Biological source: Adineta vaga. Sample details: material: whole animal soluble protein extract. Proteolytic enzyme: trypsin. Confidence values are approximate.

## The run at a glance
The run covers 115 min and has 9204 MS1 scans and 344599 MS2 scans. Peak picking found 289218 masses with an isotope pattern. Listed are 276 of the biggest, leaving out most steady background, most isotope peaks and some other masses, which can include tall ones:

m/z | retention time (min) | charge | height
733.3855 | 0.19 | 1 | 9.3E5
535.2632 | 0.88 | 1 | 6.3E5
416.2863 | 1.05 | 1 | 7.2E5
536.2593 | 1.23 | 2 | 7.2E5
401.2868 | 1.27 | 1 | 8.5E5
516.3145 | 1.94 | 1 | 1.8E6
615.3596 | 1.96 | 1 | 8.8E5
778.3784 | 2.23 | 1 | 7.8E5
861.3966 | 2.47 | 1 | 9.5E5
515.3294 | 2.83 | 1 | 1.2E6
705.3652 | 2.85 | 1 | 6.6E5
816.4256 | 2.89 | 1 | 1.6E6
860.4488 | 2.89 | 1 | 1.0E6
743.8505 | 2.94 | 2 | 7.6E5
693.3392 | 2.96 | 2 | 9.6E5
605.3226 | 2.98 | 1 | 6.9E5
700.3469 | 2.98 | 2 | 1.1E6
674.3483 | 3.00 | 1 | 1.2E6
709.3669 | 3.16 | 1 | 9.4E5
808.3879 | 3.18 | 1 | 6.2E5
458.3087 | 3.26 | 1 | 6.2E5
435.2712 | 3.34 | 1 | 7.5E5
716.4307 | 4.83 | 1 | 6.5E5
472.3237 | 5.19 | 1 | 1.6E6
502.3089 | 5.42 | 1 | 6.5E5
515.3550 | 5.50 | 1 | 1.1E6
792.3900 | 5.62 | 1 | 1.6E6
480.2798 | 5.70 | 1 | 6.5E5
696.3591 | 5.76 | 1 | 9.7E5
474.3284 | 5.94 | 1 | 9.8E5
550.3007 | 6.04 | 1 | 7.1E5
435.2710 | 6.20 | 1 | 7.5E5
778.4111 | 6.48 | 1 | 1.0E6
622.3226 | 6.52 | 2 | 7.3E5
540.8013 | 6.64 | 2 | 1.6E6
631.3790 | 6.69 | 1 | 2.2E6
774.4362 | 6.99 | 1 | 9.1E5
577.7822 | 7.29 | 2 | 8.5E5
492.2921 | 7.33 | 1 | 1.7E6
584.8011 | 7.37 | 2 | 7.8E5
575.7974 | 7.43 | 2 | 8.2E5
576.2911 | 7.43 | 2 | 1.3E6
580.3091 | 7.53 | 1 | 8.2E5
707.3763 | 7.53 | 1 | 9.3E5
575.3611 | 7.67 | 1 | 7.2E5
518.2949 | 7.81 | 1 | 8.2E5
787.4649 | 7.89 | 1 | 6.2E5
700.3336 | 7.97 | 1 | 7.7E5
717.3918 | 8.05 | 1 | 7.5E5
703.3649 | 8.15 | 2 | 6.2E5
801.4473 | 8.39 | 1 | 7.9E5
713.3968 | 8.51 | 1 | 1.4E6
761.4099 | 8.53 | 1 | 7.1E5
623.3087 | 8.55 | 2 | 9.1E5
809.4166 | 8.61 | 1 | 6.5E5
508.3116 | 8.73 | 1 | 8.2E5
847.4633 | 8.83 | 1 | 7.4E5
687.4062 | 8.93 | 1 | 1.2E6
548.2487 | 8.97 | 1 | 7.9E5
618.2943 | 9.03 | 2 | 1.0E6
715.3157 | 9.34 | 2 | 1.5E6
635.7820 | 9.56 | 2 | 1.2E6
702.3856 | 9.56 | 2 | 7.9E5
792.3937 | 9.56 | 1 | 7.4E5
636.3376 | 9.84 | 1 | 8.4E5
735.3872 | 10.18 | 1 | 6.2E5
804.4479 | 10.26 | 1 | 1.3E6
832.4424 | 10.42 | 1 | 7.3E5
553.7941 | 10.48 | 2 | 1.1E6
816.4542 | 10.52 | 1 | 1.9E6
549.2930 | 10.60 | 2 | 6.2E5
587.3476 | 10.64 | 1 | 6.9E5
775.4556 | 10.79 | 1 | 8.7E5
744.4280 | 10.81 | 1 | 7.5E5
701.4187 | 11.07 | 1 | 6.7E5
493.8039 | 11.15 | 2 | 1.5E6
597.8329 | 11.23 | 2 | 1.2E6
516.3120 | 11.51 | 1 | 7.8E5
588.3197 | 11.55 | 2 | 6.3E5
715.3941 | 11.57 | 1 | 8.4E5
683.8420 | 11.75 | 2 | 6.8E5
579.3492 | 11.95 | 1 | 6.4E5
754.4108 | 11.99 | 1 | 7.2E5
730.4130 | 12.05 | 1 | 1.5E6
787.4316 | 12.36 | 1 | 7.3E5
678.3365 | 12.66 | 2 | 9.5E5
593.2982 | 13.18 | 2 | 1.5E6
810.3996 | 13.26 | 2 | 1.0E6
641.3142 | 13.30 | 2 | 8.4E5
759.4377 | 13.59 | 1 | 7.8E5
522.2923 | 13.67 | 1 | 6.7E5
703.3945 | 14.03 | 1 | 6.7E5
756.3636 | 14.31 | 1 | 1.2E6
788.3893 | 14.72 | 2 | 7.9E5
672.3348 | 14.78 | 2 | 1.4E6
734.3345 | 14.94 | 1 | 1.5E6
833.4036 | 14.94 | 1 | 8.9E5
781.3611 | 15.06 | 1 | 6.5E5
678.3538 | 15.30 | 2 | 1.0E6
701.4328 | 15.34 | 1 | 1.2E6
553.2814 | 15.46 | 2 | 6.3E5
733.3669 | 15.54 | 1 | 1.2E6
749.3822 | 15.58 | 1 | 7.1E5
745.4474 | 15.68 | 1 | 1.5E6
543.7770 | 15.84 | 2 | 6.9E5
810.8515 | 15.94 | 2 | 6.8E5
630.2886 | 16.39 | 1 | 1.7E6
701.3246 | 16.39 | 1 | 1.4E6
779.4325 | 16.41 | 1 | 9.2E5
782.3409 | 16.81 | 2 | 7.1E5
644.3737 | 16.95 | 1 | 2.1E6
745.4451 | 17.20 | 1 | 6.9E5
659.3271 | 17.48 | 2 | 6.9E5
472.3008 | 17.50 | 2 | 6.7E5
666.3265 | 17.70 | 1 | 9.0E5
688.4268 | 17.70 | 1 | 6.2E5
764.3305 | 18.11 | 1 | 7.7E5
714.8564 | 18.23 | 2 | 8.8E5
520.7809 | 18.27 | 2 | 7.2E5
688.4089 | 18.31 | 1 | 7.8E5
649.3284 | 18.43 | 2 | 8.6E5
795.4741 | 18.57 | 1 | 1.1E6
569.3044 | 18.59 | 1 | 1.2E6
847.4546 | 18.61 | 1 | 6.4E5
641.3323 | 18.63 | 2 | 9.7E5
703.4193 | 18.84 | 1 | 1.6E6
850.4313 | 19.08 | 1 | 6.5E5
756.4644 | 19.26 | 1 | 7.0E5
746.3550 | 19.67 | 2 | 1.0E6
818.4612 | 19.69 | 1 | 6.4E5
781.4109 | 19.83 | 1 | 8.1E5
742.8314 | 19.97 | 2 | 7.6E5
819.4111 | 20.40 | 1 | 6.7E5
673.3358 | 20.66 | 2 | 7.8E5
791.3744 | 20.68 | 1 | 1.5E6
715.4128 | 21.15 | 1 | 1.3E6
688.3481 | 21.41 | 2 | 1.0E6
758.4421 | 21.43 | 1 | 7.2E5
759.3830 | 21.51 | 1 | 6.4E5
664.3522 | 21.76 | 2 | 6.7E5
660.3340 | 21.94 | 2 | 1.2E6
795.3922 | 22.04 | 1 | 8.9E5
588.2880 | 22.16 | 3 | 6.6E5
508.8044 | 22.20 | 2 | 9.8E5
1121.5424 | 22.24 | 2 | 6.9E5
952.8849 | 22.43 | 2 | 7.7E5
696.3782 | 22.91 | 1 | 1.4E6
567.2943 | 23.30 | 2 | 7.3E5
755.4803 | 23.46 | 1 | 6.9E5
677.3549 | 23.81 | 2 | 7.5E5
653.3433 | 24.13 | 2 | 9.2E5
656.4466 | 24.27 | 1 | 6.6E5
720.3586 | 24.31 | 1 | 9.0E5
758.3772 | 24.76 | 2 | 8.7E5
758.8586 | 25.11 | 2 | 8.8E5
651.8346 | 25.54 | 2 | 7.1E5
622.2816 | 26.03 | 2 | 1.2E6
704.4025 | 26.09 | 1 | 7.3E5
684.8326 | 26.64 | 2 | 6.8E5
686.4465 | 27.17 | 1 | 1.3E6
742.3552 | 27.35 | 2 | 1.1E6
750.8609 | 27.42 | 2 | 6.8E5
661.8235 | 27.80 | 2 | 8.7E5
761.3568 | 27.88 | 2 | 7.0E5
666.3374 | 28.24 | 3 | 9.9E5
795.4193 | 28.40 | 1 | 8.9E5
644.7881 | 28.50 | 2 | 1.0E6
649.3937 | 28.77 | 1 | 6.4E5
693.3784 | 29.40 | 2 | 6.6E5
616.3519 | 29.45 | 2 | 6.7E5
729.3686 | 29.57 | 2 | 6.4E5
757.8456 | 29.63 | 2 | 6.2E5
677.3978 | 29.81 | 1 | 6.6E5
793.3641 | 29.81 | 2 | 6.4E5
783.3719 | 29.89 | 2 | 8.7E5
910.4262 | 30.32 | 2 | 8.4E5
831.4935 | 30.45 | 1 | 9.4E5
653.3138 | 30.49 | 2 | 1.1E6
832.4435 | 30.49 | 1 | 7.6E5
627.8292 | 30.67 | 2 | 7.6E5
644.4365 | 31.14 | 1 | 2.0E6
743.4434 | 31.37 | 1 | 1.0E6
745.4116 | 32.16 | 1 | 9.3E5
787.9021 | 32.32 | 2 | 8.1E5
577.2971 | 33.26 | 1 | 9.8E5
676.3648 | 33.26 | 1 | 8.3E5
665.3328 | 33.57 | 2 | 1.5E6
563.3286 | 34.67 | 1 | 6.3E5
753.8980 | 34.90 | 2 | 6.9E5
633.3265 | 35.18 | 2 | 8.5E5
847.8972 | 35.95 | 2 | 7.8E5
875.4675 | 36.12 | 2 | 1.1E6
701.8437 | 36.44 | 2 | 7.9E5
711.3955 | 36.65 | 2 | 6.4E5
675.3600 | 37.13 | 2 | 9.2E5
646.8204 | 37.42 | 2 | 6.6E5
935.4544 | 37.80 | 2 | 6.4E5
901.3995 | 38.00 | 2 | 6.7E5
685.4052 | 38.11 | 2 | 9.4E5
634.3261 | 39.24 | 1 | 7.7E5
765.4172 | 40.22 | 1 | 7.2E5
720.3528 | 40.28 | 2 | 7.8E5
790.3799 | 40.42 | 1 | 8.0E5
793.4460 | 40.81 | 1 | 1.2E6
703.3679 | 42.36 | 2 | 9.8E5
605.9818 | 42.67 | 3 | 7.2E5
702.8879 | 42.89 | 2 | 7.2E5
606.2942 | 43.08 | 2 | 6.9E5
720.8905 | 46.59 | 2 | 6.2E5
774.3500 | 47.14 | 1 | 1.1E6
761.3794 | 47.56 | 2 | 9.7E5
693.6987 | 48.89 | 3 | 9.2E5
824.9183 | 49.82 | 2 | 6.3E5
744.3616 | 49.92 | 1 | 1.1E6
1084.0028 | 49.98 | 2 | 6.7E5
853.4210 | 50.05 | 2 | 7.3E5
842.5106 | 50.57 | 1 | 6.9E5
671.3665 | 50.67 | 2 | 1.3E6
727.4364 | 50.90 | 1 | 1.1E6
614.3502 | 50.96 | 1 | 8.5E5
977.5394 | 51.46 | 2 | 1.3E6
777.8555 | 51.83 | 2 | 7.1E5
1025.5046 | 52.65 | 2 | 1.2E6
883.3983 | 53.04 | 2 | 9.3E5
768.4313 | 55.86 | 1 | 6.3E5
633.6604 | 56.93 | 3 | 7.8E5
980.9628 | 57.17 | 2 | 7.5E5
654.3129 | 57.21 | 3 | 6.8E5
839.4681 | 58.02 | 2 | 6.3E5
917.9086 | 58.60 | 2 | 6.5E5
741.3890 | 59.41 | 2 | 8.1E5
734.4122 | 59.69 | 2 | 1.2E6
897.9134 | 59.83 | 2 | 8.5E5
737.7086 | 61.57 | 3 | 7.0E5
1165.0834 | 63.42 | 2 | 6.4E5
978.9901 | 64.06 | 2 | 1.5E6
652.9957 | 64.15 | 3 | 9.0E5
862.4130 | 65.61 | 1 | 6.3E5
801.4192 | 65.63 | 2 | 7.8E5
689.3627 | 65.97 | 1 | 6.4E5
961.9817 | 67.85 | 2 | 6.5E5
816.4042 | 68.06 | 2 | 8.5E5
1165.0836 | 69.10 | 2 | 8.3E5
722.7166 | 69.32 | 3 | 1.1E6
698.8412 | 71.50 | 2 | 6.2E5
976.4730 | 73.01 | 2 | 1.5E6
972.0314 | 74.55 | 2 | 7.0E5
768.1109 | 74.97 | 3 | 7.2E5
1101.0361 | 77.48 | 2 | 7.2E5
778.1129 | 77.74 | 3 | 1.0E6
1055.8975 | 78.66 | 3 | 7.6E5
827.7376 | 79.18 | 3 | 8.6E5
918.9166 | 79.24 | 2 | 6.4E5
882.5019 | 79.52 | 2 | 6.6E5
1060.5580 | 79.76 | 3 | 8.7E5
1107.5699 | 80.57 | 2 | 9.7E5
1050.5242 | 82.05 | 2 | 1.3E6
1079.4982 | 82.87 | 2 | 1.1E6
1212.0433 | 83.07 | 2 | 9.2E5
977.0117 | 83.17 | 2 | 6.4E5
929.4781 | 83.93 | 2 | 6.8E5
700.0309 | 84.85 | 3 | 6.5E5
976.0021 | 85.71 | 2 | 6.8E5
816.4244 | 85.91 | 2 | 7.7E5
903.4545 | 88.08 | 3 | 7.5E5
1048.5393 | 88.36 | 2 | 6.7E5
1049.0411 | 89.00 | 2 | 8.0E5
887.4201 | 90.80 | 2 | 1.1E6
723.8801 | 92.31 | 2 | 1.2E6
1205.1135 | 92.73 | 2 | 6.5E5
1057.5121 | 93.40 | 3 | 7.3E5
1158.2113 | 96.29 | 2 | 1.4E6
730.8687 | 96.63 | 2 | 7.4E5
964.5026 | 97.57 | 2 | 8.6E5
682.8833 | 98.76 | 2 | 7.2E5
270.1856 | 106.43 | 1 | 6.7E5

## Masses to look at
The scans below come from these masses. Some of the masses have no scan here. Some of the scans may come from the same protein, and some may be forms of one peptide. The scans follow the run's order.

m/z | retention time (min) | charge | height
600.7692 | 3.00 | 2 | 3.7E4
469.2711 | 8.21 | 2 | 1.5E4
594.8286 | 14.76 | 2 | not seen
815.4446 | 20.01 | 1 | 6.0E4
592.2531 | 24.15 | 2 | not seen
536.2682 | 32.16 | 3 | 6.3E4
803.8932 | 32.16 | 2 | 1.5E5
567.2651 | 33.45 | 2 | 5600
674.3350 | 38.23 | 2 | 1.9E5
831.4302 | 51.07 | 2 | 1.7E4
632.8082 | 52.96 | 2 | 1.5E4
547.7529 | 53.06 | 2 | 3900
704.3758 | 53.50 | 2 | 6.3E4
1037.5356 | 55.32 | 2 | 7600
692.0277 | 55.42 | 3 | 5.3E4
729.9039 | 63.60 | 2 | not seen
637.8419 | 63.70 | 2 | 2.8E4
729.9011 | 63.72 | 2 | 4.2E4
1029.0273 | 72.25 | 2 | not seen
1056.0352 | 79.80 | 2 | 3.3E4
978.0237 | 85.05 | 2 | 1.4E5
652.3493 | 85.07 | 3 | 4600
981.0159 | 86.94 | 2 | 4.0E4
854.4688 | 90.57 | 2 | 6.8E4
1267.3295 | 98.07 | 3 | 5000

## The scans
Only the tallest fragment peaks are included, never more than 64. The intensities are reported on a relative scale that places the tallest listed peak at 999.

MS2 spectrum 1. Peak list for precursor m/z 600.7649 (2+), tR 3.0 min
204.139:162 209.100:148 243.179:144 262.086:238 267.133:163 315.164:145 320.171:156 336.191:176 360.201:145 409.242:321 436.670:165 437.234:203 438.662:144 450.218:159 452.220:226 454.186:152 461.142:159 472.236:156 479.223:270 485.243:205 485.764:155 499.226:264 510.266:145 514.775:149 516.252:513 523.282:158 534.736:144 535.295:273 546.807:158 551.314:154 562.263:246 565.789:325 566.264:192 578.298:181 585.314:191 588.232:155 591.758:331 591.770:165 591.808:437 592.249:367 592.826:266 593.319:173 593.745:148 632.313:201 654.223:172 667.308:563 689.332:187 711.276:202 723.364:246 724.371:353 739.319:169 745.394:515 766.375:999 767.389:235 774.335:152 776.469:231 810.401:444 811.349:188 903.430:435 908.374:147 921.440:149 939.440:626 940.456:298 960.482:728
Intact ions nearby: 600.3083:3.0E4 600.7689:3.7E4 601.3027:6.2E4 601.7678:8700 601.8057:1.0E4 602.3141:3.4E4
Best candidate: C[Carbamidomethyl]TESFKEDGK (toss-up, 40%) / something else (toss-up, 60%)
From: Major vault protein (EDS130_LOCUS38764, A0A815NKE6, Adineta ricciae), if the peptide is right
Fragment annotation: 262.086 is b2, 591.758 is prec-18^2, 592.249 is prec-17^2, 723.364 is y6, 810.401 is y7, 921.440 is y8-18, 939.440 is y8

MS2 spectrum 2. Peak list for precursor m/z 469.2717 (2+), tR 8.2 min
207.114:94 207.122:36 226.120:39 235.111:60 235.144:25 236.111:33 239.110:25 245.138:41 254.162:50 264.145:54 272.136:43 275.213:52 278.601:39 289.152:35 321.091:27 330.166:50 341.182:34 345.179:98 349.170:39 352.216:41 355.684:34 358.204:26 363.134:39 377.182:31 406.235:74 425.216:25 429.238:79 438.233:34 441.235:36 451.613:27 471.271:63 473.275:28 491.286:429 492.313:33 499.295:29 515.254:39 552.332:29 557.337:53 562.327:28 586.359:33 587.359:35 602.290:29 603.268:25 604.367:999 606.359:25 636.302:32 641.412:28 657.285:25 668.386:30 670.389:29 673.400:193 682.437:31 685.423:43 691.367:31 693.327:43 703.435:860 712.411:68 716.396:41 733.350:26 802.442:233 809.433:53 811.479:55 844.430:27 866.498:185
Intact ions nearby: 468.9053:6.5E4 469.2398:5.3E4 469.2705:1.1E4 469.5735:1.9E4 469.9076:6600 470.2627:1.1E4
Best candidate: AYVLTDKK (near certain, 98%)
From: Major vault protein (EDS130_LOCUS38764, A0A815NKE6, Adineta ricciae)
Fragment annotation: 207.114 is a2, 235.111 is b2, 275.213 is y2, 330.166 is internal LTD, 345.179 is internal TDK, 352.216 is y6^2, 429.238 is internal VLTD, 473.275 is y4-18, 491.286 is y4, 586.359 is y5-18, 604.367 is y5, 685.423 is y6-18, 703.435 is y6, 866.498 is y7

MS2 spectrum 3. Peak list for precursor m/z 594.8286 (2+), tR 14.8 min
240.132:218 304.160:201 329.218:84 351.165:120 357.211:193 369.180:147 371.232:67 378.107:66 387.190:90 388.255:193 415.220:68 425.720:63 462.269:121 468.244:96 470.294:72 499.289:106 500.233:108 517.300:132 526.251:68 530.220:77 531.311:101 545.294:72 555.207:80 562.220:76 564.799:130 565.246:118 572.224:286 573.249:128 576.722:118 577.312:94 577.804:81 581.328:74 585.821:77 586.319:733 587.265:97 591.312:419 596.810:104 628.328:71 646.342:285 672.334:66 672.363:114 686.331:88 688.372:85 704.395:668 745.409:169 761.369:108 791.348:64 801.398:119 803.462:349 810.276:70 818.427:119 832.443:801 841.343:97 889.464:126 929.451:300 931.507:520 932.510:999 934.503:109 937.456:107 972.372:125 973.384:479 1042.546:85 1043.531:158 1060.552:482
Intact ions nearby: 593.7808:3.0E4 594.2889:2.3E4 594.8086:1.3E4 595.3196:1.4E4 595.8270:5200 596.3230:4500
Best candidate: KEVSVEEQIK (near certain, 99%)
From: Major vault protein (EDS130_LOCUS38764, A0A815NKE6, Adineta ricciae)
Fragment annotation: 240.132 is b2-18, 329.218 is a3, 357.211 is b3, 371.232 is y3-17, 388.255 is y3, 415.220 is internal EVSV, 499.289 is y4-18, 500.233 is internal EEQI, 517.300 is y4, 585.821 is prec-18^2, 586.319 is prec-17^2, 628.328 is y5-18, 646.342 is y5, 672.363 is b6, 745.409 is y6, 801.398 is b7, 832.443 is y7, 929.451 is b8, 931.507 is y8, 1042.546 is b9, 1043.531 is y9-17, 1060.552 is y9

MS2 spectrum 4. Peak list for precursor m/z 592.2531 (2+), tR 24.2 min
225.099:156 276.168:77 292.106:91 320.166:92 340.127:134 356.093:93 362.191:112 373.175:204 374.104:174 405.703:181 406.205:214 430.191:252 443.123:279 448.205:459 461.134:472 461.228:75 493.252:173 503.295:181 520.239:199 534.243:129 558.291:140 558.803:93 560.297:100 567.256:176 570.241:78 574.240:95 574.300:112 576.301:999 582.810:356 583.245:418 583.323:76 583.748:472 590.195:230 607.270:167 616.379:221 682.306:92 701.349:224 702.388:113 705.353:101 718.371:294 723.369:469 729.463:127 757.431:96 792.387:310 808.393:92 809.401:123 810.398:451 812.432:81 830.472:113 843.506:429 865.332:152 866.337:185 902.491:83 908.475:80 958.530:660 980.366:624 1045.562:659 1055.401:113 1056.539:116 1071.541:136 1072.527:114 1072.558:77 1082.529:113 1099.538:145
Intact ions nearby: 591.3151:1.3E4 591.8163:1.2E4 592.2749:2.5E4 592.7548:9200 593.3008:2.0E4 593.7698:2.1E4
Best candidate: C[Pyro-carbamidomethyl]TESFKEDGK (likely, 70%) / something else (long shot, 30%)
From: Major vault protein (EDS130_LOCUS38764, A0A815NKE6, Adineta ricciae), if the peptide is right
Fragment annotation: 356.093 is b3-18, 362.191 is y6^2, 373.175 is internal KED, 374.104 is b3, 405.703 is y7^2, 430.191 is y4-18, 443.123 is b4-18, 448.205 is y4, 461.134 is b4, 461.228 is y8-18^2, 520.239 is internal FKED, 558.291 is y5-18, 576.301 is y5, 583.245 is prec-18^2, 583.748 is prec-17^2, 590.195 is b5-18, 705.353 is y6-18, 723.369 is y6, 792.387 is y7-18, 810.398 is y7, 865.332 is b7, 980.366 is b8

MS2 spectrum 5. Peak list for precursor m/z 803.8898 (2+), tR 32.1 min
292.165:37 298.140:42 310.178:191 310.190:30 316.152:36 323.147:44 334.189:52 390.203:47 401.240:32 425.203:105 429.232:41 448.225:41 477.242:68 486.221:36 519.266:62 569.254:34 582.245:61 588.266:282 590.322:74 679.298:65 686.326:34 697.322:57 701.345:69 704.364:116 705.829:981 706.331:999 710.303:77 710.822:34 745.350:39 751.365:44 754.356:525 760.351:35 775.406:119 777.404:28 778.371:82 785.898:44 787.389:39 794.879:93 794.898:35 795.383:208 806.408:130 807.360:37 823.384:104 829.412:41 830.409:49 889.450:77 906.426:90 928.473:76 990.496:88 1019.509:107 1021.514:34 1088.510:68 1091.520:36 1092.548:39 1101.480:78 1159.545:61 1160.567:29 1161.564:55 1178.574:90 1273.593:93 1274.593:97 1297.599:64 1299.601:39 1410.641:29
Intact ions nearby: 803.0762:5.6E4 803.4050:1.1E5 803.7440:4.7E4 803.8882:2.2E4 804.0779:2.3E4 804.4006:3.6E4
Best candidate: VPHNAC[Carbamidomethyl]VQIYDYK (near certain, 99%)
From: Major vault protein (EDS130_LOCUS38764, A0A815NKE6, Adineta ricciae)
Fragment annotation: 292.165 is y2-18, 310.178 is y2, 323.147 is internal HNA, 334.189 is b3, 425.203 is y3, 448.225 is b4, 519.266 is b5, 588.266 is y4, 679.298 is b6, 697.322 is y11-17^2, 701.345 is y5, 705.829 is y11^2, 706.331 is y11^2 iso1, 745.350 is y12-18^2, 754.356 is y12^2, 760.351 is b7-18, 778.371 is b7, 794.879 is prec-18^2, 795.383 is prec-17^2, 829.412 is y6, 906.426 is b8, 928.473 is y7, 1019.509 is b9, 1088.510 is y8, 1159.545 is y9, 1273.593 is y10, 1274.593 is y10 iso1, 1297.599 is b11, 1410.641 is y11

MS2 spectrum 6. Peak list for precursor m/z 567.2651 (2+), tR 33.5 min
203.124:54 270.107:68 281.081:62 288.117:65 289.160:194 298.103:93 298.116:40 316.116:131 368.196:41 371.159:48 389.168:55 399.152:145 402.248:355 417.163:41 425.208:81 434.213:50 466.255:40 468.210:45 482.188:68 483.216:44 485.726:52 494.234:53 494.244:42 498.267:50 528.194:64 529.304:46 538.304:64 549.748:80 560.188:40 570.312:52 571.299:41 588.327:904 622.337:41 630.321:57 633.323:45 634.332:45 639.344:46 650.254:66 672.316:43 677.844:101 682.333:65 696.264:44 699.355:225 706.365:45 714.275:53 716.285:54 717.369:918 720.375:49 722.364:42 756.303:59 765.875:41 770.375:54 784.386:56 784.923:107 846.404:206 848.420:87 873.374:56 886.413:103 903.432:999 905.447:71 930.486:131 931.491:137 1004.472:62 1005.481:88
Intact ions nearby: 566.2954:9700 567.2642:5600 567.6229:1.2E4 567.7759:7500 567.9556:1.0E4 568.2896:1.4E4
Best candidate: ETGEEWLNR (near certain, 99%)
From: Major vault protein (EDS130_LOCUS38764, A0A815NKE6, Adineta ricciae)
Fragment annotation: 270.107 is b3-18, 288.117 is b3, 289.160 is y2, 298.103 is internal GEE-18, 316.116 is internal GEE, 389.168 is a4, 399.152 is b4-18, 402.248 is y3, 417.163 is b4, 494.234 is y8-17^2, 528.194 is b5-18, 570.312 is y4-18, 571.299 is y4-17, 588.327 is y4, 699.355 is y5-18, 714.275 is b6-18, 717.369 is y5, 846.404 is y6, 886.413 is y7-17, 903.432 is y7, 1004.472 is y8

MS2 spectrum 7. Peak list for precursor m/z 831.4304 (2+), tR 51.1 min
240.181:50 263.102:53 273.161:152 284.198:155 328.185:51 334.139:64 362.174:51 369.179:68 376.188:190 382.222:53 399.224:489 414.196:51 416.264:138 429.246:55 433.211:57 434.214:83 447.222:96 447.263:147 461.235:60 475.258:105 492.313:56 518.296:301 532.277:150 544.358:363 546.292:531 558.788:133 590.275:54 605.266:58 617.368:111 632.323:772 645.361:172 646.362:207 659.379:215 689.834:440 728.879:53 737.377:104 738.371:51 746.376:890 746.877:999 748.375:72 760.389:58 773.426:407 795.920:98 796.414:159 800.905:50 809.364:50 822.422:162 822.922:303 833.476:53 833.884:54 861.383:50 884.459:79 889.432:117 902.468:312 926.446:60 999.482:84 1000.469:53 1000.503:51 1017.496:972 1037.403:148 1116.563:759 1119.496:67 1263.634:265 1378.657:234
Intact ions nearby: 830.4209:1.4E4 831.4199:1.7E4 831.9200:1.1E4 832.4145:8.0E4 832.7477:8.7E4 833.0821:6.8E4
Best candidate: AVLDFVDENDKQIR (near certain, 99%)
From: Major vault protein (EDS130_LOCUS38764, A0A815NKE6, Adineta ricciae)
Fragment annotation: 263.102 is internal DF, 284.198 is b3, 328.185 is internal VLD, 362.174 is internal DFV, 376.188 is internal LDF, 399.224 is b4, 416.264 is y3, 475.258 is internal VLDF, 518.296 is a5, 544.358 is y4, 546.292 is b5, 558.788 is y9^2, 617.368 is a6, 632.323 is y10^2, 645.361 is b6, 659.379 is y5, 689.834 is y11^2, 737.377 is y12-18^2, 746.376 is y12^2, 746.877 is y12^2 iso1, 760.389 is b7, 773.426 is y6, 822.422 is prec-18^2, 822.922 is prec-17^2, 884.459 is y7-18, 889.432 is b8, 902.468 is y7, 999.482 is y8-18, 1000.469 is y8-17, 1017.496 is y8, 1116.563 is y9, 1263.634 is y10, 1378.657 is y11

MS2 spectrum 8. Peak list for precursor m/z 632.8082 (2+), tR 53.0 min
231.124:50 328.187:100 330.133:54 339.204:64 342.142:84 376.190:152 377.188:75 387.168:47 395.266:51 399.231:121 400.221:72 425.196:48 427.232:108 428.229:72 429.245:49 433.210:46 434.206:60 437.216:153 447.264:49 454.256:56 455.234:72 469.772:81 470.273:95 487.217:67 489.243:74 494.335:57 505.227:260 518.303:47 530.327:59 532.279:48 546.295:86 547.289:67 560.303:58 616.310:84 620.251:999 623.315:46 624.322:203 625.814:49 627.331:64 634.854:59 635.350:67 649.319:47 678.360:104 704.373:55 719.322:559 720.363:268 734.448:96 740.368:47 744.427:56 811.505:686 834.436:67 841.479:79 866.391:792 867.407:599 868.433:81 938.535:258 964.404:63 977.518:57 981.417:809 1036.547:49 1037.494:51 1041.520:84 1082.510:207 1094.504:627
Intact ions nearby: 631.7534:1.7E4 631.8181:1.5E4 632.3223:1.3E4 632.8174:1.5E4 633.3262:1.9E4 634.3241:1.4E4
Compared with scan 7, the neutral mass is about 397.24 Da lighter. Shared peaks include scan 7's b4 and b5. Shifted by that mass: that scan's y6 to 376.190 (y3 here), y7 to 505.227 (y4 here), y8 to 620.251 (y5 here), y9 to 719.322 (y6 here), y10 to 866.391 (y7 here).
Best candidate: AVLDFVDENDK (near certain, 99%)
From: Major vault protein (EDS130_LOCUS38764, A0A815NKE6, Adineta ricciae)
Fragment annotation: 328.187 is internal VLD, 376.190 is y3, 399.231 is b4, 487.217 is y4-18, 505.227 is y4, 518.303 is a5, 546.295 is b5, 620.251 is y5, 719.322 is y6, 866.391 is y7, 964.404 is y8-17, 981.417 is y8, 1094.504 is y9

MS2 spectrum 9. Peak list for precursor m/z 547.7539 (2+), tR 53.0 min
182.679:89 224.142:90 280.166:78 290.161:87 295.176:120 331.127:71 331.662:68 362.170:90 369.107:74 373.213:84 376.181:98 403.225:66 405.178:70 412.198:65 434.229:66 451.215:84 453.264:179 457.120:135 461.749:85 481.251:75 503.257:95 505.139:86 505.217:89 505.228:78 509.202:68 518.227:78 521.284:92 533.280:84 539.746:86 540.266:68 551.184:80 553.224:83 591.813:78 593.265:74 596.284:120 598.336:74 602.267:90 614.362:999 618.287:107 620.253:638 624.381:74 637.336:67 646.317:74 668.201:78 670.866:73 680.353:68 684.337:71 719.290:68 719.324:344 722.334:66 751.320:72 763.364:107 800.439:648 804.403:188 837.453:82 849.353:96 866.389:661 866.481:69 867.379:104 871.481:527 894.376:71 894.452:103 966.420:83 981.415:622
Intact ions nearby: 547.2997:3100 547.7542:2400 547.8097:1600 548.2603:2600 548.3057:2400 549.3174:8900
Relative to scan 8, the neutral mass is about 170.11 Da lighter. Shared peaks include scan 8's y4, y5, y7 and y8.
Best candidate: LDFVDENDK (near certain, 99%)
From: Major vault protein (EDS130_LOCUS38764, A0A815NKE6, Adineta ricciae)
Fragment annotation: 362.170 is internal DFV, 505.228 is y4, 620.253 is y5, 719.324 is b6, 866.389 is y7, 981.415 is y8

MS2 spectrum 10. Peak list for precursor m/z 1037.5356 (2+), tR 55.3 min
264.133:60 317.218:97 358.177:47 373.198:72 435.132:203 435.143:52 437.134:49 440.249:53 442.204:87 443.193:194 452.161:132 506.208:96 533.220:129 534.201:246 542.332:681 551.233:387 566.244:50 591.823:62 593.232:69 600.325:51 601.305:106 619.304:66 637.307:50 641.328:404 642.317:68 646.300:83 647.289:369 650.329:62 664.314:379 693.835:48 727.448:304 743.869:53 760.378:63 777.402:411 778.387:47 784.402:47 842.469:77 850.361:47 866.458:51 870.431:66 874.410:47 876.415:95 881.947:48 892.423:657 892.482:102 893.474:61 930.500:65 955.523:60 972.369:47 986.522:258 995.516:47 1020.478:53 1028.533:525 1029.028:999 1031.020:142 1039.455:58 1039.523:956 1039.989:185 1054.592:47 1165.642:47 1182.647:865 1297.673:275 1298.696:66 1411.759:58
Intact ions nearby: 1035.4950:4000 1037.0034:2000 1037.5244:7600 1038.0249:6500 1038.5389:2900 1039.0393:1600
Best candidate: QYC[Carbamidomethyl]VILDPVGSDGKPQLGK (near certain, 99%)
From: Major vault protein (EDS130_LOCUS38764, A0A815NKE6, Adineta ricciae)
Fragment annotation: 264.133 is a2, 317.218 is y3, 435.132 is b3-17, 452.161 is b3, 533.220 is b4-18, 534.201 is b4-17, 542.332 is y5, 551.233 is b4, 591.823 is y12^2, 646.300 is b5-18, 647.289 is b5-17, 664.314 is b5, 727.448 is y7, 760.378 is b6-17, 777.402 is b6, 842.469 is y8, 870.431 is b16-18^2, 874.410 is b7-18, 892.423 is b7, 986.522 is y10, 1028.533 is prec-18^2, 1029.028 is prec-17^2, 1182.647 is y12, 1297.673 is y13

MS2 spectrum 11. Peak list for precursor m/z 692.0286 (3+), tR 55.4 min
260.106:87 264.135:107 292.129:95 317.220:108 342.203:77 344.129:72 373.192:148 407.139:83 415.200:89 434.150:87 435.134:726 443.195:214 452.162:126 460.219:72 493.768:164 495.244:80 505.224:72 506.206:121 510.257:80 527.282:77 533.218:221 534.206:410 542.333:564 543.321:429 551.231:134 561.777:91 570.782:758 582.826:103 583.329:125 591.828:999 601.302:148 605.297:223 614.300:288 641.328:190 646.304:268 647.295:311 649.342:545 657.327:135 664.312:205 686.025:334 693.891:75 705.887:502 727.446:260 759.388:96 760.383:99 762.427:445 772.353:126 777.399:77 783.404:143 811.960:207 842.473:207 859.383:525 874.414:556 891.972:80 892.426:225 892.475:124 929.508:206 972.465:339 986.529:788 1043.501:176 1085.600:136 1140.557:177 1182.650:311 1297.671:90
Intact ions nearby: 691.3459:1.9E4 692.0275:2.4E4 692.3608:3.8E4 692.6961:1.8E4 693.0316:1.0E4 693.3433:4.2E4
The same neutral mass as scan 10, at another charge and at about the same time. The peaks in common include scan 10's y3, y5, y7, y8, y10, y12, y12^2 and y13.
Best candidate: QYC[Carbamidomethyl]VILDPVGSDGKPQLGK (near certain, 99%)
From: Major vault protein (EDS130_LOCUS38764, A0A815NKE6, Adineta ricciae)
Fragment annotation: 260.106 is internal C[Carbamidomethyl]V, 264.135 is a2, 292.129 is b2, 317.220 is y3, 342.203 is internal ILD, 373.192 is internal C[Carbamidomethyl]VI, 434.150 is b3-18, 435.134 is b3-17, 452.162 is b3, 493.768 is y10^2, 533.218 is b4-18, 534.206 is b4-17, 542.333 is y5, 551.231 is b4, 582.826 is y12-18^2, 583.329 is y12-18^2 iso1, 591.828 is y12^2, 646.304 is b5-18, 647.295 is b5-17, 649.342 is y13^2, 664.312 is b5, 686.025 is prec-18^3, 705.887 is y14^2, 727.446 is y7, 759.388 is b6-18, 760.383 is b6-17, 762.427 is y15^2, 777.399 is b6, 811.960 is y16^2, 842.473 is y8, 874.414 is b7-18, 891.972 is y17^2, 892.426 is b7, 892.475 is y17^2 iso1, 929.508 is y9, 972.465 is b8-17, 986.529 is y10, 1085.600 is y11, 1182.650 is y12, 1297.671 is y13

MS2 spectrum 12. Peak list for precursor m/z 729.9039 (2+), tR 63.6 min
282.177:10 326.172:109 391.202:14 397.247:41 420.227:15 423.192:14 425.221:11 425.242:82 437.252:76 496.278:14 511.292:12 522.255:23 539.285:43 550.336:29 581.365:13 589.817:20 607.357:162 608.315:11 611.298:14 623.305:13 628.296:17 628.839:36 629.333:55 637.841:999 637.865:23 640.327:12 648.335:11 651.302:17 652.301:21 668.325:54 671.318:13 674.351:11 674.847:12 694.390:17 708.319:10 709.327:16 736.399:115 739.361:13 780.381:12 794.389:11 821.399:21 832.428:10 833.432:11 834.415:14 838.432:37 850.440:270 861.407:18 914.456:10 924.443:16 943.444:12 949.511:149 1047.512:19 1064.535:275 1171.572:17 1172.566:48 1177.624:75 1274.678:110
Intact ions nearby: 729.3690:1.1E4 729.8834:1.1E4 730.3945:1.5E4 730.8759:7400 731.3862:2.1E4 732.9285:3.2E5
Best candidate: AIPLDVNEGIYVR (near certain, 99%)
From: Major vault protein (EDS130_LOCUS38764, A0A815NKE6, Adineta ricciae)
Fragment annotation: 282.177 is b3, 326.172 is internal PLD, 420.227 is y3-17, 425.242 is internal PLDV, 437.252 is y3, 539.285 is internal PLDVN, 550.336 is y4, 607.357 is y5, 628.839 is y11-18^2, 629.333 is y11-17^2, 637.841 is y11^2, 668.325 is internal PLDVNE, 694.390 is y12^2, 736.399 is y6, 832.428 is y7-18, 833.432 is y7-18 iso1, 850.440 is y7, 949.511 is y8, 1047.512 is y9-17, 1064.535 is y9, 1177.624 is y10, 1274.678 is y11

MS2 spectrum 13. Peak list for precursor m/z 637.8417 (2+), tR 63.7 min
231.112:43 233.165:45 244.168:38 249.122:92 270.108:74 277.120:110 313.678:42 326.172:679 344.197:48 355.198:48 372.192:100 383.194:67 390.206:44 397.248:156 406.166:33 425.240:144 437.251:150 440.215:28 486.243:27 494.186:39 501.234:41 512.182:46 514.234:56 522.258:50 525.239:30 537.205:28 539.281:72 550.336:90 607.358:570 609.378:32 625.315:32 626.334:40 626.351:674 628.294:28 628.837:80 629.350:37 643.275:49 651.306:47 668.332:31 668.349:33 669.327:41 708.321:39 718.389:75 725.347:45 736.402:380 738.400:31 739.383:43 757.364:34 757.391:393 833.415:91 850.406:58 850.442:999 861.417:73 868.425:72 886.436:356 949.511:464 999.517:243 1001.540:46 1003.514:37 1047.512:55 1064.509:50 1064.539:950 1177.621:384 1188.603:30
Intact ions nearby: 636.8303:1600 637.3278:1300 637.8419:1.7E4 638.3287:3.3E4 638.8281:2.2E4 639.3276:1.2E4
Compared with scan 12, this peptide measures about 184.12 Da lighter. Recurring here: that scan's y3, y4, y5, y6, y7, y8, y9 and y10.
Best candidate: PLDVNEGIYVR (near certain, 99%)
From: Major vault protein (EDS130_LOCUS38764, A0A815NKE6, Adineta ricciae)
Fragment annotation: 326.172 is b3, 397.248 is a4, 425.240 is b4, 437.251 is y3, 522.258 is b5-17, 539.281 is b5, 550.336 is y4, 607.358 is y5, 628.837 is prec-18^2, 651.306 is b6-17, 668.332 is b6, 708.321 is b7-17, 718.389 is y6-18, 725.347 is b7, 736.402 is y6, 833.415 is y7-17, 850.442 is y7, 949.511 is y8, 1047.512 is y9-17, 1064.539 is y9, 1177.621 is y10

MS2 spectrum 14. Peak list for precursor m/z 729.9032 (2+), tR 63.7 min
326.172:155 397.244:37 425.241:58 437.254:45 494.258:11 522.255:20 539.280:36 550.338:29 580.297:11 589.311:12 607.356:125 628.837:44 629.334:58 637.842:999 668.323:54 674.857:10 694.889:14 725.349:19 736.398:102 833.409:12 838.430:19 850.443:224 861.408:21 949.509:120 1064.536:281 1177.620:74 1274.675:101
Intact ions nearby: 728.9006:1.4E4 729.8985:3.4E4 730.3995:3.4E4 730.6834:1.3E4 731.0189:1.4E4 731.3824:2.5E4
The same precursor as scan 12 and at about the same time. Recurring here: scan 12's y5, y6, y7, y8, y9, y10, y11 and y11^2.
Best candidate: AIPLDVNEGIYVR (near certain, 99%)
From: Major vault protein (EDS130_LOCUS38764, A0A815NKE6, Adineta ricciae)
Fragment annotation: 326.172 is internal PLD, 425.241 is internal PLDV, 437.254 is y3, 539.280 is internal PLDVN, 550.338 is y4, 589.311 is y10^2, 607.356 is y5, 628.837 is y11-18^2, 629.334 is y11-17^2, 637.842 is y11^2, 668.323 is internal PLDVNE, 736.398 is y6, 833.409 is y7-17, 850.443 is y7, 949.509 is y8, 1064.536 is y9, 1177.620 is y10, 1274.675 is y11

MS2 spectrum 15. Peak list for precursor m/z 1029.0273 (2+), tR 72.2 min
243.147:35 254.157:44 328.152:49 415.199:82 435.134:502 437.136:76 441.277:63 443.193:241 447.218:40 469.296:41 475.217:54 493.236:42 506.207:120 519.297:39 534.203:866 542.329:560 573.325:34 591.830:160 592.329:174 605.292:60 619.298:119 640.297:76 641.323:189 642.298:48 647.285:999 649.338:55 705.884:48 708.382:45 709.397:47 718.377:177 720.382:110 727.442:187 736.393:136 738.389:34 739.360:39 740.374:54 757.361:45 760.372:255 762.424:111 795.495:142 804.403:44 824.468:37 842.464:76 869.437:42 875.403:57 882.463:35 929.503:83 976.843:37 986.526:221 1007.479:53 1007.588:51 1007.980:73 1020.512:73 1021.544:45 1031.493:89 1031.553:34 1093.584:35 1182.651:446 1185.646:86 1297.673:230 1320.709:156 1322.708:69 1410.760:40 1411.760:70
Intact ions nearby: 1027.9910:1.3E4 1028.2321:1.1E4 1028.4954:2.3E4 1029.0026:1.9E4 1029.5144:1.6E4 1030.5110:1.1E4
Against scan 10, this peptide measures about 17.02 Da lighter. Shared peaks include scan 10's y5, y7, y8, y10, y12, y12^2 and y13. Shifted by that mass: scan 10's b3 to 435.134, b4 to 534.203, b5 to 647.285, b6 to 760.372, b7 to 875.403.
Best candidate: [Gln->pyro-Glu]-QYC[Carbamidomethyl]VILDPVGSDGKPQLGK (near certain, 99%)
From: Major vault protein (EDS130_LOCUS38764, A0A815NKE6, Adineta ricciae)
Fragment annotation: 435.134 is b3, 506.207 is a4, 534.203 is b4, 542.329 is y5, 591.830 is y12^2, 592.329 is y12^2 iso1, 647.285 is b5, 649.338 is y13^2, 705.884 is y14^2, 727.442 is y7, 760.372 is b6, 762.424 is y15^2, 824.468 is y8-18, 842.464 is y8, 875.403 is b7, 929.503 is y9, 986.526 is y10, 1020.512 is prec-17^2, 1182.651 is y12, 1297.673 is y13, 1410.760 is y14

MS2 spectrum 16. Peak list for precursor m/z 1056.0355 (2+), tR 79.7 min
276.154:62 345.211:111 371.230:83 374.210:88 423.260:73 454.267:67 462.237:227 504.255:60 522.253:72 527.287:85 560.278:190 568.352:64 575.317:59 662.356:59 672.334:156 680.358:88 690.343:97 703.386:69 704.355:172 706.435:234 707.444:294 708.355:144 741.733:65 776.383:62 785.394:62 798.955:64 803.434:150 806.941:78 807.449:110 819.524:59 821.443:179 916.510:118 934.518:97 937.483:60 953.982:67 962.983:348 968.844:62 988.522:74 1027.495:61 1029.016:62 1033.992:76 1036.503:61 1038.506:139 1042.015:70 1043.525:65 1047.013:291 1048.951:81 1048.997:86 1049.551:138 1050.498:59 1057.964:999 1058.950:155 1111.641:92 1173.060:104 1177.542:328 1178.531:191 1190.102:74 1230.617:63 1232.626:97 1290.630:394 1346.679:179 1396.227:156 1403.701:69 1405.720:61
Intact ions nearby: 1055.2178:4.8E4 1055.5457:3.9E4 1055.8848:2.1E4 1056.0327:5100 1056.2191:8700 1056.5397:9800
Best candidate: SVIGSTYLLTENEELWEK (very likely, 90%)
From: Major vault protein (EDS130_LOCUS38764, A0A815NKE6, Adineta ricciae)
Fragment annotation: 276.154 is y2, 462.237 is y3, 527.287 is b6-18, 575.317 is y4, 680.358 is a7, 690.343 is b7-18, 704.355 is y5, 708.355 is b7, 803.434 is b8-18, 821.443 is b8, 916.510 is b9-18, 934.518 is b9, 953.982 is y16-18^2, 962.983 is y16^2, 1047.013 is prec-18^2, 1177.542 is y9, 1290.630 is y10, 1403.701 is y11

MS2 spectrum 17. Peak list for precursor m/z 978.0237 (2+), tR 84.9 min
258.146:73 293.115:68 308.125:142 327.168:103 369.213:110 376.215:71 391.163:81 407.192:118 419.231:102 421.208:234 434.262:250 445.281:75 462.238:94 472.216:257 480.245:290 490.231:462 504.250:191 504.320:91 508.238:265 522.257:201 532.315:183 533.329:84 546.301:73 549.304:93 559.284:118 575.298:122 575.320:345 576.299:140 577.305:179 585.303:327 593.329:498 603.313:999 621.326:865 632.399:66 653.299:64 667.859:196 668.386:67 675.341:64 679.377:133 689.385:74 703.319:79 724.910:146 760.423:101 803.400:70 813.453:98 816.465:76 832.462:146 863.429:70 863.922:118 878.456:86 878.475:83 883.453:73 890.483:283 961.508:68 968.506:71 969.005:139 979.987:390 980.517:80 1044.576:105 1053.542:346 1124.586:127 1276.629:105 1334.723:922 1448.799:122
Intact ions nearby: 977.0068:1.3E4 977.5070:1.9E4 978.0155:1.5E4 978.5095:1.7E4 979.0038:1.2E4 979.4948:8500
Best candidate: TVGSYLPLAYEEVVSTVK (near certain, 99%)
From: Major vault protein (EDS130_LOCUS38764, A0A815NKE6, Adineta ricciae)
Fragment annotation: 258.146 is b3, 293.115 is internal YE, 308.125 is internal GSY, 327.168 is b4-18, 407.192 is internal VGSY, 421.208 is internal GSYL, 434.262 is y4, 480.245 is a5, 490.231 is b5-18, 508.238 is b5, 533.329 is y5, 593.329 is a6, 603.313 is b6-18, 621.326 is b6, 632.399 is y6, 667.859 is y12^2, 813.453 is b8-18, 890.483 is y8, 1053.542 is y9, 1124.586 is y10, 1334.723 is y12

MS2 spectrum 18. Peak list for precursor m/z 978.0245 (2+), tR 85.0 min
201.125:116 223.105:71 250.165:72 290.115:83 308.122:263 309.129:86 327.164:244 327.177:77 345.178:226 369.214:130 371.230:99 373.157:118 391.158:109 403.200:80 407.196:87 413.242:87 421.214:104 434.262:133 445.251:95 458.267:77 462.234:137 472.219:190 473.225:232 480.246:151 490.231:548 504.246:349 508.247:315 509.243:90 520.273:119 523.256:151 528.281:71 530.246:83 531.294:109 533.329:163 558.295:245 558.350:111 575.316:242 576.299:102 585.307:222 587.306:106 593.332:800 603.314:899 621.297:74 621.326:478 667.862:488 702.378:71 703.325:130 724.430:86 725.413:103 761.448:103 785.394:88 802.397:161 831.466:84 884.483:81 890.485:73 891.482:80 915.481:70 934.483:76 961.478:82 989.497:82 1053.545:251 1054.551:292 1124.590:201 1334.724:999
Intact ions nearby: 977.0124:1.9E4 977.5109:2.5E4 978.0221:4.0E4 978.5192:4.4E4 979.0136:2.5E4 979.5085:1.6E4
Same precursor as scan 17 and at about the same time. Shared peaks include that scan's b6, y4, y5, y8, y9, y10, y12 and y12^2.
Best candidate: TVGSYLPLAYEEVVSTVK (near certain, 99%)
From: Major vault protein (EDS130_LOCUS38764, A0A815NKE6, Adineta ricciae)
Fragment annotation: 201.125 is b2, 327.164 is b4-18, 345.178 is b4, 407.196 is internal VGSY, 434.262 is y4, 480.246 is a5, 490.231 is b5-18, 508.247 is b5, 533.329 is y5, 593.332 is a6, 603.314 is b6-18, 621.326 is b6, 667.862 is y12^2, 761.448 is y7, 831.466 is b8, 884.483 is b9-18, 890.485 is y8, 891.482 is y8 iso1, 1053.545 is y9, 1054.551 is y9 iso1, 1124.590 is y10, 1334.724 is y12

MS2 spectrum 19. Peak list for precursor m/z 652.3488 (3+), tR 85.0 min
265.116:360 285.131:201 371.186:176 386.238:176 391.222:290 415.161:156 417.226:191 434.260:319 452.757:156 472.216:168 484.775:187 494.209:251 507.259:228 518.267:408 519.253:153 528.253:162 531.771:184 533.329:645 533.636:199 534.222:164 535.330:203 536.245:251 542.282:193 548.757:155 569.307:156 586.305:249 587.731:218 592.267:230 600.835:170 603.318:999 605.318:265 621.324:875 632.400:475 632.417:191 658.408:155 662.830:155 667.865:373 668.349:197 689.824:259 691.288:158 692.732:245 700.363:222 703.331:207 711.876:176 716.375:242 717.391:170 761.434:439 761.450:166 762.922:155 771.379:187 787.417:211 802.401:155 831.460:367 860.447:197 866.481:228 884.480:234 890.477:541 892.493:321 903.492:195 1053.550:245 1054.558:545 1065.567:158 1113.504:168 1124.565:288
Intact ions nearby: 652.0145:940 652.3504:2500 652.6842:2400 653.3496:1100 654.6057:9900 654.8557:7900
Same neutral mass as scan 17, at another charge and at about the same time. Recurring here: that scan's b6, y4, y5, y6, y8, y9, y10 and y12^2.
Best candidate: TVGSYLPLAYEEVVSTVK (very likely, 90%)
From: Major vault protein (EDS130_LOCUS38764, A0A815NKE6, Adineta ricciae)
Fragment annotation: 417.226 is y4-17, 434.260 is y4, 518.267 is y9-18^2, 533.329 is y5, 603.318 is b6-18, 621.324 is b6, 632.400 is y6, 667.865 is y12^2, 700.363 is b7-18, 703.331 is internal PLAYEE, 761.434 is y7, 831.460 is b8, 884.480 is b9-18, 890.477 is y8, 1053.550 is y9, 1065.567 is b10, 1124.565 is y10

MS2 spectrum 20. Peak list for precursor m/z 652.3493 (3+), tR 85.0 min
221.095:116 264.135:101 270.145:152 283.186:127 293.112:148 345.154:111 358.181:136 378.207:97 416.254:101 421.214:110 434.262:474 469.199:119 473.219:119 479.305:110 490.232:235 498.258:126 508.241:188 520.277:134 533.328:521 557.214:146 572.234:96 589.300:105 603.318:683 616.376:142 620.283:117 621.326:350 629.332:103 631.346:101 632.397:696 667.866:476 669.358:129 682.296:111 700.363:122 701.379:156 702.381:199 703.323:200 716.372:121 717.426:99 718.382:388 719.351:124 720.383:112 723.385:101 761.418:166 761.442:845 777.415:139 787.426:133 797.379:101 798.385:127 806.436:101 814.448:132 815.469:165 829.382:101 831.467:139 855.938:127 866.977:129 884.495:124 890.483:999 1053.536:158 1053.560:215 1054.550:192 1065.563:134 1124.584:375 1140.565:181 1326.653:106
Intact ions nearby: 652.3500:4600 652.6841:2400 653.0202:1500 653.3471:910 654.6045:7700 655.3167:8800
Same precursor as scan 19 and at about the same time. Recurring here: that scan's b10, y4, y5, y6, y7, y8, y10 and y12^2.
Best candidate: TVGSYLPLAYEEVVSTVK (near certain, 99%)
From: Major vault protein (EDS130_LOCUS38764, A0A815NKE6, Adineta ricciae)
Fragment annotation: 293.112 is internal YE, 416.254 is y4-18, 434.262 is y4, 490.232 is b5-18, 508.241 is b5, 533.328 is y5, 603.318 is b6-18, 621.326 is b6, 632.397 is y6, 667.866 is y12^2, 700.363 is b7-18, 718.382 is b7, 761.442 is y7, 831.467 is b8, 884.495 is b9-18, 890.483 is y8, 1065.563 is b10, 1124.584 is y10

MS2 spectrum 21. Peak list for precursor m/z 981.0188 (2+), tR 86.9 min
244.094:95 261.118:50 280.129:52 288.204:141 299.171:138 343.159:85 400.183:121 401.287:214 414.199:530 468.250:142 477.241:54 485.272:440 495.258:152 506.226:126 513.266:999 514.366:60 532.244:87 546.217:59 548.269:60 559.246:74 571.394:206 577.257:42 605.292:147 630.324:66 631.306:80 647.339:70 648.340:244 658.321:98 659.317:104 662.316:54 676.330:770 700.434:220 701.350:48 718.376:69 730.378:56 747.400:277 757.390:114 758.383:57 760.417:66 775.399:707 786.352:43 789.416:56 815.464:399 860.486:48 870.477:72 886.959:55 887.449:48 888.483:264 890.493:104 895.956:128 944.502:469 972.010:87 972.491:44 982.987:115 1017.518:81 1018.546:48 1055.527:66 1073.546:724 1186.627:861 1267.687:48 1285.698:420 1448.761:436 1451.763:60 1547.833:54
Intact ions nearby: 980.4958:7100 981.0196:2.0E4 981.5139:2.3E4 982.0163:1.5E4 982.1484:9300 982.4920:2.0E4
Best candidate: GIQDVYVLEEDEGLILR (near certain, 99%)
From: Major vault protein (EDS130_LOCUS38764, A0A815NKE6, Adineta ricciae)
Fragment annotation: 244.094 is internal QD, 288.204 is y2, 299.171 is b3, 343.159 is internal QDV, 401.287 is y3, 414.199 is b4, 485.272 is a5, 495.258 is b5-18, 506.226 is internal QDVY, 513.266 is b5, 514.366 is y4, 571.394 is y5, 658.321 is b6-18, 676.330 is b6, 700.434 is y6, 747.400 is a7, 757.390 is b7-18, 775.399 is b7, 815.464 is y7, 860.486 is a8, 870.477 is b8-18, 886.959 is y15-18^2, 887.449 is y15-17^2, 888.483 is b8, 895.956 is y15^2, 944.502 is y8, 972.010 is prec-18^2, 972.491 is prec-17^2, 1017.518 is b9, 1055.527 is y9-18, 1073.546 is y9, 1186.627 is y10, 1267.687 is y11-18, 1285.698 is y11, 1448.761 is y12, 1547.833 is y13

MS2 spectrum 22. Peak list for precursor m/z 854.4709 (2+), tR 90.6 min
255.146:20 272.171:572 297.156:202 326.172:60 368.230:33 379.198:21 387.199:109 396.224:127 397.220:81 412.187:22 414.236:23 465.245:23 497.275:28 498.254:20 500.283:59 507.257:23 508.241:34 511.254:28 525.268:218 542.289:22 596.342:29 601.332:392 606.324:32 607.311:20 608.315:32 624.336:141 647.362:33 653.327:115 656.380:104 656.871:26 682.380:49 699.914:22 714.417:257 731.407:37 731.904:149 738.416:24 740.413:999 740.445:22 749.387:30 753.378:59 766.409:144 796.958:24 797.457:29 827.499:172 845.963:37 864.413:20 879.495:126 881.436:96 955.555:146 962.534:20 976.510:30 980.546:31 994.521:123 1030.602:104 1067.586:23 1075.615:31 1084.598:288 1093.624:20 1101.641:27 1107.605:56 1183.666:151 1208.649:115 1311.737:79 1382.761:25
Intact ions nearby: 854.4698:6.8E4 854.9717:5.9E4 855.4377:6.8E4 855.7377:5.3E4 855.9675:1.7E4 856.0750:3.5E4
Best candidate: DLPAQVEQLITLDPR (near certain, 99%)
From: Major vault protein (EDS130_LOCUS38764, A0A815NKE6, Adineta ricciae)
Fragment annotation: 255.146 is y2-17, 272.171 is y2, 297.156 is internal PAQ, 326.172 is b3, 379.198 is b4-18, 387.199 is y3, 396.224 is internal PAQV, 497.275 is a5, 500.283 is y4, 507.257 is b5-18, 508.241 is b5-17, 525.268 is b5, 596.342 is a6, 601.332 is y5, 606.324 is b6-18, 607.311 is b6-17, 624.336 is b6, 647.362 is y11-18^2, 653.327 is internal PAQVEQ, 714.417 is y6, 731.407 is y13-18^2, 731.904 is y13-17^2, 740.413 is y13^2, 753.378 is b7, 796.958 is y14^2, 797.457 is y14^2 iso1, 827.499 is y7, 845.963 is prec-17^2, 864.413 is b8-17, 881.436 is b8, 955.555 is y8, 976.510 is b9-18, 994.521 is b9, 1067.586 is y9-17, 1084.598 is y9, 1107.605 is b10, 1183.666 is y10, 1208.649 is b11, 1311.737 is y11, 1382.761 is y12

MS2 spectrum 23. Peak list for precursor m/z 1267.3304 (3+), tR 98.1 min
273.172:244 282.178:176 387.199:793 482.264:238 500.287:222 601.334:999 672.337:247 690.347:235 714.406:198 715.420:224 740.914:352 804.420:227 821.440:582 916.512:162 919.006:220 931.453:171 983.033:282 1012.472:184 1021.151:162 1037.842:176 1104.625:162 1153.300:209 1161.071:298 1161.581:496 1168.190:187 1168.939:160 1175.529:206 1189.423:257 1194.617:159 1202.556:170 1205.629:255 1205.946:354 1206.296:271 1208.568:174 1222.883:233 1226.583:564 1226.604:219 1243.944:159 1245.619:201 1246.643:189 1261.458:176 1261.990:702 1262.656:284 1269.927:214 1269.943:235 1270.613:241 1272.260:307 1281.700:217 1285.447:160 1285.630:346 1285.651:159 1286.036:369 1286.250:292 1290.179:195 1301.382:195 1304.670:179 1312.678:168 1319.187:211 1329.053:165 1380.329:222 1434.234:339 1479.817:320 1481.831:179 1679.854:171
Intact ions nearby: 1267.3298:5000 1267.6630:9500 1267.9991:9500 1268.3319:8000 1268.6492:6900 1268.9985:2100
Relative to scan 22, this peptide measures about 2092.04 Da heavier. Recurring here: scan 22's y3, y4, y5 and y6.
Best candidate: SVIGSTYLLTENEELWEKDLPAQVEQLITLDPR (toss-up, 60%) / something else (toss-up, 40%)
From: Major vault protein (EDS130_LOCUS38764, A0A815NKE6, Adineta ricciae), if the peptide is right
Fragment annotation: 282.178 is b3-18, 387.199 is y3, 482.264 is y4-18, 500.287 is y4, 601.334 is y5, 690.347 is b7-18, 714.406 is y6, 821.440 is b8, 916.512 is b9-18, 983.033 is y17^2, 1161.071 is b20^2, 1161.581 is b20^2 iso1, 1479.817 is y13

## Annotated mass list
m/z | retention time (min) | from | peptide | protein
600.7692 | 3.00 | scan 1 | C[Carbamidomethyl]TESFKEDGK (only a guess) | Major vault protein (A0A815NKE6), if the peptide is right
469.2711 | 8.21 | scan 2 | AYVLTDKK | Major vault protein (A0A815NKE6)
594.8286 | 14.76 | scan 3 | KEVSVEEQIK | Major vault protein (A0A815NKE6)
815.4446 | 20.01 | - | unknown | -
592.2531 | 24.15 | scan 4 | C[Pyro-carbamidomethyl]TESFKEDGK (uncertain) | Major vault protein (A0A815NKE6), if the peptide is right
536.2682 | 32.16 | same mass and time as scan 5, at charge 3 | VPHNAC[Carbamidomethyl]VQIYDYK | Major vault protein (A0A815NKE6)
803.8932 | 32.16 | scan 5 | VPHNAC[Carbamidomethyl]VQIYDYK | Major vault protein (A0A815NKE6)
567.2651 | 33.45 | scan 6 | ETGEEWLNR | Major vault protein (A0A815NKE6)
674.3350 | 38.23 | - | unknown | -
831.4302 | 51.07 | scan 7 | AVLDFVDENDKQIR | Major vault protein (A0A815NKE6)
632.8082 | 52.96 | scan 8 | AVLDFVDENDK | Major vault protein (A0A815NKE6)
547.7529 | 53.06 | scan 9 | LDFVDENDK | Major vault protein (A0A815NKE6)
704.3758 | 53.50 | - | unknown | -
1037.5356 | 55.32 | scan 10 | QYC[Carbamidomethyl]VILDPVGSDGKPQLGK | Major vault protein (A0A815NKE6)
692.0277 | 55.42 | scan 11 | QYC[Carbamidomethyl]VILDPVGSDGKPQLGK | Major vault protein (A0A815NKE6)
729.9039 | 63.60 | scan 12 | AIPLDVNEGIYVR | Major vault protein (A0A815NKE6)
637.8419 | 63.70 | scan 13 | PLDVNEGIYVR | Major vault protein (A0A815NKE6)
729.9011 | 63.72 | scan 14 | AIPLDVNEGIYVR | Major vault protein (A0A815NKE6)
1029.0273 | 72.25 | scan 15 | [Gln->pyro-Glu]-QYC[Carbamidomethyl]VILDPVGSDGKPQLGK | Major vault protein (A0A815NKE6)
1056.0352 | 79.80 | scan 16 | SVIGSTYLLTENEELWEK | Major vault protein (A0A815NKE6)
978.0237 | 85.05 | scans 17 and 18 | TVGSYLPLAYEEVVSTVK | Major vault protein (A0A815NKE6)
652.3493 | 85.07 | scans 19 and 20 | TVGSYLPLAYEEVVSTVK | Major vault protein (A0A815NKE6)
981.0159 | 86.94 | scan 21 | GIQDVYVLEEDEGLILR | Major vault protein (A0A815NKE6)
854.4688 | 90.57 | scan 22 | DLPAQVEQLITLDPR | Major vault protein (A0A815NKE6)
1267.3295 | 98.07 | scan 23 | SVIGSTYLLTENEELWEKDLPAQVEQLITLDPR (uncertain) | Major vault protein (A0A815NKE6), if the peptide is right

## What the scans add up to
- Scans 2, 3, 5, 6, 7, 8, 9, 10, 11, 12, 13, 14, 15, 16, 17, 18, 19, 20, 21 and 22: 14 peptides of Major vault protein (EDS130_LOCUS38764, A0A815NKE6, Adineta ricciae). These scans cover residues 127-140, 157-166, 193-227, 282-300, 321-337, 378-390, 399-431 and 456-468 of its 840 residues. Scans 1, 4 and 23 may belong here too.